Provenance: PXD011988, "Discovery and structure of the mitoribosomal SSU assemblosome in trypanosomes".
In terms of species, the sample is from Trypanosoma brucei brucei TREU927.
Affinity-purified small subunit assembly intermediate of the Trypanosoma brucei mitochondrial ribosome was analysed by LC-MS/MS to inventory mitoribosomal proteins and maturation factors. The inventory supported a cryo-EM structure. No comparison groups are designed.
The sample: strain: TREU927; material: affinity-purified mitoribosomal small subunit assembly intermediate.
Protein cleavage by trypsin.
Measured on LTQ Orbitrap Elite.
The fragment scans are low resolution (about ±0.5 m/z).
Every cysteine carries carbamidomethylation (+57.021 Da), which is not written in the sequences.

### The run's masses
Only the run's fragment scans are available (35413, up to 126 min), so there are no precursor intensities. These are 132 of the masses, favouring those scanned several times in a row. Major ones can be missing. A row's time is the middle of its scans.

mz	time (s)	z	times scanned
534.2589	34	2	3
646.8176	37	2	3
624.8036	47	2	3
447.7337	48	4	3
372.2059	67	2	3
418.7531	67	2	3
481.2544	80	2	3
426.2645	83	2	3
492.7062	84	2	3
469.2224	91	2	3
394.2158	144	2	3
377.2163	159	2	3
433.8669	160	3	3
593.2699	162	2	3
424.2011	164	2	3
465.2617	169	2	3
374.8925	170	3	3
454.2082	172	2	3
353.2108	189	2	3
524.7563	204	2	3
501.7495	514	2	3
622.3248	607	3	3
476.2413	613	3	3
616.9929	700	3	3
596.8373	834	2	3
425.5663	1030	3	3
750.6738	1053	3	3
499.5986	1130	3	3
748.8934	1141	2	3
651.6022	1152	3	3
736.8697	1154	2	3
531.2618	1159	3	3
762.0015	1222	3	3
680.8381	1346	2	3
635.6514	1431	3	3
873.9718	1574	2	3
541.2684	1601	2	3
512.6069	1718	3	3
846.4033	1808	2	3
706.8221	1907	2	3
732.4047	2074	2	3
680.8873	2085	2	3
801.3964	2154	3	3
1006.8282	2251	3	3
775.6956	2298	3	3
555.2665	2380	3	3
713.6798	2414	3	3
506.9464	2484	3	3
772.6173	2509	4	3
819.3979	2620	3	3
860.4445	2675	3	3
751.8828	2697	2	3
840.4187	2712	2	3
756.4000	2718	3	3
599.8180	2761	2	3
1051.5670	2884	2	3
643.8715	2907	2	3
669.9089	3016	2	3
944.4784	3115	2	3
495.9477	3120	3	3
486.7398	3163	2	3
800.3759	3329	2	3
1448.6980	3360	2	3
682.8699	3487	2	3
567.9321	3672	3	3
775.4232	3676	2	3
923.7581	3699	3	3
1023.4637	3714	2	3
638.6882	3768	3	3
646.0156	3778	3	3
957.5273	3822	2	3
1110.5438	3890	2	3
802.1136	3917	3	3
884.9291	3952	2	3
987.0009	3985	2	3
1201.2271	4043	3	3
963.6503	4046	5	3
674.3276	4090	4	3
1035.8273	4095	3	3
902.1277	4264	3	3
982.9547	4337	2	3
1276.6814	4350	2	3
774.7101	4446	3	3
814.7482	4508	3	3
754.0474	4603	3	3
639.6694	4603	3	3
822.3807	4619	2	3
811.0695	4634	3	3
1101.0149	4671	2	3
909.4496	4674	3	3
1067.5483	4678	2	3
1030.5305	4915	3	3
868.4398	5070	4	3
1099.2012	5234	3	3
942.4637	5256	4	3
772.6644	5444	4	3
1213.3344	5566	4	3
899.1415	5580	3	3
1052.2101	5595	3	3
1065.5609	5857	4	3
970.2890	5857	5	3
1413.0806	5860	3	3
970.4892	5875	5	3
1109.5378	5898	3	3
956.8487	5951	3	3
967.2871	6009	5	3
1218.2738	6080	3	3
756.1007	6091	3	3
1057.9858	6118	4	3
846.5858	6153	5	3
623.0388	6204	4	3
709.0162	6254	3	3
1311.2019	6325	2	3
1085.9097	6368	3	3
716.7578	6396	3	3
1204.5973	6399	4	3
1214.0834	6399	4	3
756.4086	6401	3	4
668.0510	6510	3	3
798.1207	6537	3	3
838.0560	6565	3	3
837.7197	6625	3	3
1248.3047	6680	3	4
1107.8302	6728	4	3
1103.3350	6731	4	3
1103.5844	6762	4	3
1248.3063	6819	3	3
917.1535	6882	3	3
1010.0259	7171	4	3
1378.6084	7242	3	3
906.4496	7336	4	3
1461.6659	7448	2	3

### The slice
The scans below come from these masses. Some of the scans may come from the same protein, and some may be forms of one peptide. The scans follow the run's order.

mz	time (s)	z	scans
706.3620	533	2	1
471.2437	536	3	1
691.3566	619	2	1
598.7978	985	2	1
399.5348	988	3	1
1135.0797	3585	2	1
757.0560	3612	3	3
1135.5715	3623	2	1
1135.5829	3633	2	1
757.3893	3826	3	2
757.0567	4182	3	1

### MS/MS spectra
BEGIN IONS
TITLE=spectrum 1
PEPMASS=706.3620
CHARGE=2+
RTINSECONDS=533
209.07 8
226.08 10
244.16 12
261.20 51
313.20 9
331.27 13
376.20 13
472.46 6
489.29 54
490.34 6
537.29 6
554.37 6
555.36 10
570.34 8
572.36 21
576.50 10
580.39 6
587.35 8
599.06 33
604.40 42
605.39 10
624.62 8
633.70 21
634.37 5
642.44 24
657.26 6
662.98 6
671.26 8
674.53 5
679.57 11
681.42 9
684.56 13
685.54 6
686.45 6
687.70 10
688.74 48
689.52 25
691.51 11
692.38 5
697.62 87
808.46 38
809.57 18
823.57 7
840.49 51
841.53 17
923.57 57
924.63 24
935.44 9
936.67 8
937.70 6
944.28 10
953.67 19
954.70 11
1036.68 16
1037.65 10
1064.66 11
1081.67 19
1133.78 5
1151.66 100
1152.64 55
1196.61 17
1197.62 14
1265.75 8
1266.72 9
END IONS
Annotated peaks: 261.20 y_2, 376.20 y_3, 489.29 y_4, 604.40 y_5, 840.49 y_7, 953.67 y_8, 1081.67 y_9, 1196.61 y_10, 599.06 y_10++, 662.98 y_11++, 331.27 b_3, 572.36 b_5, 808.46 b_7, 923.57 b_8, 1036.68 b_9, 1151.66 b_10, 576.50 b_10++, 1265.75 b_11, 244.16 y_2-NH3, 587.35 y_5-NH3, 823.57 y_7-NH3, 1064.66 y_9-NH3, 313.20 b_3-H2O, 554.37 b_5-H2O, 555.36 b_5-NH3, 691.51 b_6-H2O, 681.42 a_6, 697.62 p-H2O++, 490.34 y_4 isotope, 605.39 y_5 isotope, 809.57 b_7 isotope, 841.53 y_7 isotope, 924.63 b_8 isotope, 954.70 y_8 isotope, 1037.65 b_9 isotope, 1152.64 b_10 isotope, 1197.62 y_10 isotope
Peptide candidates:
1. SKDQLHVDLDNK: very high
Source protein: RESC1/2 CYTH-like domain-containing protein (Tb07.22O10.680, Q57XL7)

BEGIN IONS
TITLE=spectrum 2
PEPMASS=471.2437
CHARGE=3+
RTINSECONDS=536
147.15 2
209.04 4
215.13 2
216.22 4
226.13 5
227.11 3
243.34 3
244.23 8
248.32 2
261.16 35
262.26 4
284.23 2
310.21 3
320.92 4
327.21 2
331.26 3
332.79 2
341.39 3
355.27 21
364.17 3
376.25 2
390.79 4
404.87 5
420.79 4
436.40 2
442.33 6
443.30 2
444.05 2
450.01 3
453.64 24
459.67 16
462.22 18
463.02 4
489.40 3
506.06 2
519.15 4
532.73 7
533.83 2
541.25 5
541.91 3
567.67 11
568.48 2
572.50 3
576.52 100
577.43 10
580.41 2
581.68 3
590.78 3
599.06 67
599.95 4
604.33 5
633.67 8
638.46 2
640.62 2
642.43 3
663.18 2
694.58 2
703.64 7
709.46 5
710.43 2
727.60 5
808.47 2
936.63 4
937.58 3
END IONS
Same neutral mass as scan 1, in a different charge state and at about the same time. The peaks in common include that scan's b_7, b_10++, y_2, y_3, y_4, y_5, y_10++ and y_11++.
Annotated peaks: 147.15 y_1, 261.16 y_2, 376.25 y_3, 489.40 y_4, 604.33 y_5, 420.79 y_7++, 599.06 y_10++, 663.18 y_11++, 216.22 b_2, 331.26 b_3, 572.50 b_5, 709.46 b_6, 355.27 b_6++, 808.47 b_7, 404.87 b_7++, 462.22 b_8++, 576.52 b_10++, 633.67 b_11++, 244.23 y_2-NH3, 453.64 b_8-H2O++, 567.67 b_10-H2O++, 710.43 b_6 isotope
Peptide candidates:
1. SKDQLHVDLDNK: very high
Source protein: RESC1/2 CYTH-like domain-containing protein (Tb07.22O10.680, Q57XL7)

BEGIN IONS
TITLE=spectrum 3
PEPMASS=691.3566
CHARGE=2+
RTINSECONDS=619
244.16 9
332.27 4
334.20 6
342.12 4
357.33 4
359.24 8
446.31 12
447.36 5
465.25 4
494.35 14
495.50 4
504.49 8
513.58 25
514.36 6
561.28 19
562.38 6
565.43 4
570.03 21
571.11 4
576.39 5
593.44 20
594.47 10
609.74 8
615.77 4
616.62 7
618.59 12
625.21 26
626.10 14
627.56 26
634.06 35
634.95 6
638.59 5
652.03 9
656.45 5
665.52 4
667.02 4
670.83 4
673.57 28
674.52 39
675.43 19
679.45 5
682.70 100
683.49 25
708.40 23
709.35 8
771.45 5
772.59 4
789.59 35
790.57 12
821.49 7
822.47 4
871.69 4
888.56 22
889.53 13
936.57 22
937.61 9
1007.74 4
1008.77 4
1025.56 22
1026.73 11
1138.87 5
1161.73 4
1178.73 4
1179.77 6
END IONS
Annotated peaks: 332.27 y_3, 446.31 y_4, 561.28 y_5, 674.52 y_6, 789.59 y_7, 888.56 y_8, 1025.56 y_9, 513.58 y_9++, 570.03 y_10++, 634.06 y_11++, 244.16 b_2, 357.33 b_3, 494.35 b_4, 593.44 b_5, 708.40 b_6, 821.49 b_7, 936.57 b_8, 1178.73 b_10, 618.59 b_11++, 656.45 y_6-H2O, 771.45 y_7-H2O, 1007.74 y_9-H2O, 504.49 y_9-H2O++, 576.39 b_5-NH3, 1161.73 b_10-NH3, 565.43 a_5, 682.70 p-H2O++, 495.50 b_4 isotope, 562.38 y_5 isotope, 594.47 b_5 isotope, 675.43 y_6 isotope, 709.35 b_6 isotope, 790.57 y_7 isotope, 822.47 b_7 isotope, 889.53 y_8 isotope, 937.61 b_8 isotope, 1026.73 y_9 isotope
Peptide candidates:
1. DQLHVDLDNKGK: very high
Source protein: RESC1/2 CYTH-like domain-containing protein (Tb07.22O10.680, Q57XL7)

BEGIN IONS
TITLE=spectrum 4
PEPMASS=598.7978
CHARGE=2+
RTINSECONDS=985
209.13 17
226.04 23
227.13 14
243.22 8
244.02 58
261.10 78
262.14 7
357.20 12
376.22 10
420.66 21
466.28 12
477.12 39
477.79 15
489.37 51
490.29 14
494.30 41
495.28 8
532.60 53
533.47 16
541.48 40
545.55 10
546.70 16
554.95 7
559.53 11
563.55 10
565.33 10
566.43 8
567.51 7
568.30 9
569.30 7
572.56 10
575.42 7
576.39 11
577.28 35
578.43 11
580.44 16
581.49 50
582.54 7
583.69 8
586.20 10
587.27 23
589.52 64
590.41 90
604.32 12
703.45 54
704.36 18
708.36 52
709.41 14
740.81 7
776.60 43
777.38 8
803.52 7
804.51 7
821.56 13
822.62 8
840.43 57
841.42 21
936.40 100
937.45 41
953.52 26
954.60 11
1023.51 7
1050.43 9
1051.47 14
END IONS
Against scan 3, the neutral mass is about 185.12 Da lighter. The peaks in common include scan 3's b_2, b_3, b_4, b_6, b_7 and b_8. Moved by the same mass: scan 3's y_4 to 261.10 (y_2 here), y_5 to 376.22 (y_3 here), y_6 to 489.37 (y_4 here), y_7 to 604.32 (y_5 here), y_8 to 703.45 (y_6 here).
Annotated peaks: 261.10 y_2, 376.22 y_3, 489.37 y_4, 604.32 y_5, 703.45 y_6, 840.43 y_7, 420.66 y_7++, 953.52 y_8, 541.48 y_9++, 244.02 b_2, 357.20 b_3, 494.30 b_4, 708.36 b_6, 821.56 b_7, 936.40 b_8, 1050.43 b_9, 243.22 y_2-H2O, 586.20 y_5-H2O, 587.27 y_5-NH3, 226.04 b_2-H2O, 575.42 b_5-H2O, 576.39 b_5-NH3, 803.52 b_7-H2O, 804.51 b_7-NH3, 466.28 a_4, 477.12 b_4-NH3 or y_8++, 589.52 p-H2O++, 490.29 y_4 isotope, 495.28 b_4 isotope, 704.36 y_6 isotope, 709.41 b_6 isotope, 822.62 b_7 isotope, 841.42 y_7 isotope, 937.45 b_8 isotope, 954.60 y_8 isotope
Peptide candidates:
1. DQLHVDLDNK: very high
Source protein: RESC1/2 CYTH-like domain-containing protein (Tb07.22O10.680, Q57XL7)

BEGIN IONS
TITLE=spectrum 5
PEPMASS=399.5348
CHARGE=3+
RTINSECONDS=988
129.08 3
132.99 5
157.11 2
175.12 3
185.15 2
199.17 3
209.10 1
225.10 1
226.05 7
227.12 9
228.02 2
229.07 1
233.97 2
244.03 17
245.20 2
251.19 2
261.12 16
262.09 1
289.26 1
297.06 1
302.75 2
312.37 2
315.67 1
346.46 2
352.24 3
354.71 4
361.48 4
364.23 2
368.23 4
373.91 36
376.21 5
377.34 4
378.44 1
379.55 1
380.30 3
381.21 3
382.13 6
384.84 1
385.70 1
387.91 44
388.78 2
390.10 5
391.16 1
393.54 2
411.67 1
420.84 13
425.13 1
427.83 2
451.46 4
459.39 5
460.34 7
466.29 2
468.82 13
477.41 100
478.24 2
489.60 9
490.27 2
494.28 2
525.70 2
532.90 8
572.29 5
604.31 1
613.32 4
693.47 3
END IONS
The same neutral mass as scan 4, at another charge and at about the same time. The peaks in common include scan 4's b_2, b_4, y_2, y_3 and y_7++.
Annotated peaks: 261.12 y_2, 376.21 y_3, 352.24 y_6++, 420.84 y_7++, 477.41 y_8++, 244.03 b_2, 494.28 b_4, 354.71 b_6++, 468.82 b_8++, 525.70 b_9++, 129.08 y_1-H2O, 226.05 b_2-H2O, 227.12 b_2-NH3
Peptide candidates:
1. DQLHVDLDNK: very high
Source protein: RESC1/2 CYTH-like domain-containing protein (Tb07.22O10.680, Q57XL7)

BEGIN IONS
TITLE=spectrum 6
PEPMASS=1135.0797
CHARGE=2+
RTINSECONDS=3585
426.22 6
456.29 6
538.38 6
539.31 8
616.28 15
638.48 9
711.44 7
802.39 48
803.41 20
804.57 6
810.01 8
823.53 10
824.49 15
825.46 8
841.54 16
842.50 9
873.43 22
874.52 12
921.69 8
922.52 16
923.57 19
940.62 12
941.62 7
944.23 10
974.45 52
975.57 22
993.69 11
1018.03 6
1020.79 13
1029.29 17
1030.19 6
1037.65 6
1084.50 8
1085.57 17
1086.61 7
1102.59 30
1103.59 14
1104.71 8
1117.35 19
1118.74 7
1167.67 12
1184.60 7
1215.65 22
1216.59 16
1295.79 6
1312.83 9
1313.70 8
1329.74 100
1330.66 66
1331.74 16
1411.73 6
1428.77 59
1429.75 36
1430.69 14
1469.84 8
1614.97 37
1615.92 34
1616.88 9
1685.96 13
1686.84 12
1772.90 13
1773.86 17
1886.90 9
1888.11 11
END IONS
Annotated peaks: 456.29 y_4, 616.28 y_5, 802.39 y_6, 873.43 y_7, 974.45 y_8, 1102.59 y_9, 1215.65 y_10, 1329.74 y_11, 1428.77 y_12, 1614.97 y_13, 1685.96 y_14, 1772.90 y_15, 1886.90 y_16, 944.23 y_16++, 993.69 y_17++, 1029.29 y_18++, 841.54 b_8, 940.62 b_9, 1167.67 b_11, 1295.79 b_12, 1084.50 y_9-H2O, 1411.73 y_12-NH3, 638.48 b_7-NH3, 823.53 b_8-H2O, 824.49 b_8-NH3, 922.52 b_9-H2O, 923.57 b_9-NH3, 1037.65 b_10-NH3, 1085.57 y_9-NH3 or y_19++, 803.41 y_6 isotope, 825.46 b_8-NH3 isotope, 842.50 b_8 isotope, 874.52 y_7 isotope, 941.62 b_9 isotope, 975.57 y_8 isotope, 1103.59 y_9 isotope, 1216.59 y_10 isotope, 1330.66 y_11 isotope, 1429.75 y_12 isotope, 1615.92 y_13 isotope, 1686.84 y_14 isotope, 1773.86 y_15 isotope
Peptide candidates:
1. VLAVNSAWVNLQTAWCTHAK: very high
Source protein: RESC1/2 CYTH-like domain-containing protein (Tb07.22O10.680, Q57XL7)

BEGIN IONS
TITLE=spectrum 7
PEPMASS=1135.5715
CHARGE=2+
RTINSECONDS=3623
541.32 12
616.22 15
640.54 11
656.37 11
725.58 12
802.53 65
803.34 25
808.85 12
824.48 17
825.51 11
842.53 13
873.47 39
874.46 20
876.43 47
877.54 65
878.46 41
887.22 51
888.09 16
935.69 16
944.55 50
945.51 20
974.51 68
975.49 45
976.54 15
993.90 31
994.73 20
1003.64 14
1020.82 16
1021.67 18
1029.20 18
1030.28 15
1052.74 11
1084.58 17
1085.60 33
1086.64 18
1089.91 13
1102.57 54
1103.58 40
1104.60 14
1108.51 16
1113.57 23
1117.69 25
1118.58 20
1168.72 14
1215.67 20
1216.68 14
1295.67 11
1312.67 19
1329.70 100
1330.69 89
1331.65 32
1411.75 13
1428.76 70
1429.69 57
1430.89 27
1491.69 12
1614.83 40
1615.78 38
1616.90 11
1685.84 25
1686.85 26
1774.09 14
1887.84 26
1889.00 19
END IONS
Against scan 6, the neutral mass is about 0.98 Da heavier. Shared peaks include scan 6's y_9, y_10, y_11, y_12, y_13, y_14, y_16++ and y_17++.
Annotated peaks: 616.22 y_5, 802.53 y_6, 873.47 y_7, 974.51 y_8, 1102.57 y_9, 1215.67 y_10, 1329.70 y_11, 1428.76 y_12, 1614.83 y_13, 1685.84 y_14, 887.22 y_15++, 1887.84 y_16, 944.55 y_16++, 993.90 y_17++, 656.37 b_7, 842.53 b_8, 1168.72 b_11, 1084.58 y_9-H2O, 1312.67 y_11-NH3, 1411.75 y_12-NH3, 935.69 y_16-H2O++, 824.48 b_8-H2O, 803.34 y_6 isotope, 874.46 y_7 isotope, 975.49 y_8 isotope, 1103.58 y_9 isotope, 1216.68 y_10 isotope, 1330.69 y_11 isotope, 1429.69 y_12 isotope, 1615.78 y_13 isotope, 1686.85 y_14 isotope, 1889.00 y_16 isotope
Peptide candidates:
1. VLAVN[Deamidated]SAWVNLQTAWCTHAK: moderate
Source protein: RESC1/2 CYTH-like domain-containing protein (Tb07.22O10.680, Q57XL7), if the peptide is right

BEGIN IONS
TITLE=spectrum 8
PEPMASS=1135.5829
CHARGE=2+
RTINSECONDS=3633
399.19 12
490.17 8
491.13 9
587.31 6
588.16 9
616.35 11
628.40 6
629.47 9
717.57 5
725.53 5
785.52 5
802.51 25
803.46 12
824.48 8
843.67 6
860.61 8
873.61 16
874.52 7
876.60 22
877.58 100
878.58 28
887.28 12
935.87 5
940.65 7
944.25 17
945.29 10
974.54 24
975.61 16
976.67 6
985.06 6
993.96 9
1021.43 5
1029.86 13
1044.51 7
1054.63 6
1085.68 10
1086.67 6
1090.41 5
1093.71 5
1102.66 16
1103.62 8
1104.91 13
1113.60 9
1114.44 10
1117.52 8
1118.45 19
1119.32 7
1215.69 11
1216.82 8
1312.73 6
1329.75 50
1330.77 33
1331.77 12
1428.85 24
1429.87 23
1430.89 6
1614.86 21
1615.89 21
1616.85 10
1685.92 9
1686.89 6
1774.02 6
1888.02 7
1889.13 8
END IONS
Annotated peaks: 616.35 y_5, 802.51 y_6, 873.61 y_7, 974.54 y_8, 1102.66 y_9, 1215.69 y_10, 1329.75 y_11, 1428.85 y_12, 1614.86 y_13, 1685.92 y_14, 843.67 y_14++, 887.28 y_15++, 944.25 y_16++, 1085.68 y_19++, 940.65 b_9, 1054.63 b_10, 785.52 y_6-NH3, 1312.73 y_11-NH3, 824.48 b_8-NH3, 803.46 y_6 isotope, 874.52 y_7 isotope, 975.61 y_8 isotope, 1103.62 y_9 isotope, 1216.82 y_10 isotope, 1330.77 y_11 isotope, 1429.87 y_12 isotope, 1615.89 y_13 isotope, 1686.89 y_14 isotope
Peptide candidates:
1. VLAVNSAWVNLQTAWCTHAK picked at isotope +1: moderate
2. VLAVNSAWVNLQ[Deamidated]TAWCTHAK: very low
3. VLAVNSAWVN[Deamidated]LQTAWCTHAK: very low
The 1 Da shift has two readings: isotope or deamidation.
Source protein: RESC1/2 CYTH-like domain-containing protein (Tb07.22O10.680, Q57XL7)

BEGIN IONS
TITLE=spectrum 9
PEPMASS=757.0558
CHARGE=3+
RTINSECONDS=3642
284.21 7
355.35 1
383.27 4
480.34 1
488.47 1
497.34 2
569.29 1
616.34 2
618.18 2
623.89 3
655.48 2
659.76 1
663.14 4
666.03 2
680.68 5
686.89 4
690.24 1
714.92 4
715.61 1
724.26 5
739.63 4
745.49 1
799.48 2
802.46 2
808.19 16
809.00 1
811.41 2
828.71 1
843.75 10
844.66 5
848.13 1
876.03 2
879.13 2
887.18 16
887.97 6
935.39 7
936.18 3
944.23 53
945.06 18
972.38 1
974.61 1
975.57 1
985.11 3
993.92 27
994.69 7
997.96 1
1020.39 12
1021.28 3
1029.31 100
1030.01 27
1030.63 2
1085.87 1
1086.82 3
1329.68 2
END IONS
Same neutral mass as scan 6, at another charge. Shared peaks include that scan's y_6, y_11, y_16++, y_17++ and y_18++.
Annotated peaks: 802.46 y_6, 1329.68 y_11, 714.92 y_12++, 808.19 y_13++, 843.75 y_14++, 887.18 y_15++, 944.23 y_16++, 993.92 y_17++, 1029.31 y_18++, 724.26 y_19+++, 284.21 b_3, 383.27 b_4, 655.48 b_7, 1020.39 y_18-H2O++ or y_18-NH3++
Peptide candidates:
1. VLAVNSAWVNLQTAWCTHAK: very high
Source protein: RESC1/2 CYTH-like domain-containing protein (Tb07.22O10.680, Q57XL7)

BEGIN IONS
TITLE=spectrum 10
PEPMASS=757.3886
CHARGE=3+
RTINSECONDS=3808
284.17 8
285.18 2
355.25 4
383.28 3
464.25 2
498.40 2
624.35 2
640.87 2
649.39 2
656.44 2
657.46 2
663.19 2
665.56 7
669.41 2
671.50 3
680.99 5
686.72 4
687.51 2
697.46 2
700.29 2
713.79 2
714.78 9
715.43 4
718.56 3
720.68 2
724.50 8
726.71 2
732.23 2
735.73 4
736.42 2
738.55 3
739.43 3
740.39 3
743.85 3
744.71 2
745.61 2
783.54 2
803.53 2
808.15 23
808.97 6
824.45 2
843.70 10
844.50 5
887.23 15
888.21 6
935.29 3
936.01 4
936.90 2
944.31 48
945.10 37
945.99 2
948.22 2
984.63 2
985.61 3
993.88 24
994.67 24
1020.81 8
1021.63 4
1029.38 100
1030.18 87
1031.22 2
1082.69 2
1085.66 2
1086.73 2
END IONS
Against scan 9, this peptide measures about 1.00 Da heavier. Shared peaks include that scan's b_4, y_12++, y_13++, y_14++, y_15++, y_16++, y_17++ and y_18++.
Annotated peaks: 355.25 y_3, 665.56 y_11++, 714.78 y_12++, 808.15 y_13++, 843.70 y_14++, 887.23 y_15++, 944.31 y_16++, 993.88 y_17++, 1029.38 y_18++, 284.17 b_3, 383.28 b_4, 498.40 b_5, 656.44 b_7
Peptide candidates:
1. VLAVN[Deamidated]SAWVNLQTAWCTHAK: moderate
2. VLAVNSAWVNLQTAWCTHAK picked at isotope +1: very low
3. VLAVNSAWVN[Deamidated]LQTAWCTHAK: very low
Source protein: RESC1/2 CYTH-like domain-containing protein (Tb07.22O10.680, Q57XL7)

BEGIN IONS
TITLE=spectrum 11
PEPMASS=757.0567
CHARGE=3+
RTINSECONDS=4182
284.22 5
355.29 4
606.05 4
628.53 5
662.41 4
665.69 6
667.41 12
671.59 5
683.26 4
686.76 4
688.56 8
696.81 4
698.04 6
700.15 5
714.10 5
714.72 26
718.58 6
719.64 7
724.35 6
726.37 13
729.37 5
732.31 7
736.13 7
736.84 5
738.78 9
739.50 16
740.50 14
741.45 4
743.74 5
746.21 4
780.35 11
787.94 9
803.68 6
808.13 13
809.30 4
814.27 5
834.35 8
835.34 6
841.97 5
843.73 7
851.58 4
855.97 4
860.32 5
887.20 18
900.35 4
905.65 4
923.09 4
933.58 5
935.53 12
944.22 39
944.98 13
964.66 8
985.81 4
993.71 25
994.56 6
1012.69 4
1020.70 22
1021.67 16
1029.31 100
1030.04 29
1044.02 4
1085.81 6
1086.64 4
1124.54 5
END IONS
Same precursor as scan 9, but 9 min later. Shared peaks include that scan's b_3, y_12++, y_13++, y_15++, y_16++, y_17++ and y_18++.
Annotated peaks: 714.72 y_12++, 808.13 y_13++, 887.20 y_15++, 944.22 y_16++, 993.71 y_17++, 1029.31 y_18++, 284.22 b_3, 834.35 y_14-H2O++
Peptide candidates:
1. VLAVNSAWVNLQTAWCTHAK: very high
Source protein: RESC1/2 CYTH-like domain-containing protein (Tb07.22O10.680, Q57XL7)

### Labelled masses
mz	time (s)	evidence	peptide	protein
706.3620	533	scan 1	SKDQLHVDLDNK	Tb07.22O10.680
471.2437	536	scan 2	SKDQLHVDLDNK	Tb07.22O10.680
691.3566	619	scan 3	DQLHVDLDNKGK	Tb07.22O10.680
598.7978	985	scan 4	DQLHVDLDNK	Tb07.22O10.680
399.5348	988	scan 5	DQLHVDLDNK	Tb07.22O10.680
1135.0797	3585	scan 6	VLAVNSAWVNLQTAWCTHAK	Tb07.22O10.680
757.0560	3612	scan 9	VLAVNSAWVNLQTAWCTHAK	Tb07.22O10.680
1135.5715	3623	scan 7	VLAVN[Deamidated]SAWVNLQTAWCTHAK (uncertain)	Tb07.22O10.680, if the peptide is right
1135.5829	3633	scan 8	VLAVNSAWVNLQTAWCTHAK picked at isotope +1 (uncertain)	Tb07.22O10.680
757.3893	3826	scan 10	VLAVN[Deamidated]SAWVNLQTAWCTHAK (modification uncertain)	Tb07.22O10.680
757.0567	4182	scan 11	VLAVNSAWVNLQTAWCTHAK	Tb07.22O10.680

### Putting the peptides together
- Scans 1, 2, 3, 4, 5, 6, 8, 9, 10 and 11: 4 peptides of RESC1/2 CYTH-like domain-containing protein (Tb07.22O10.680, Q57XL7). These scans cover residues 301-334 of its 473 residues. Scan 7 may belong here too.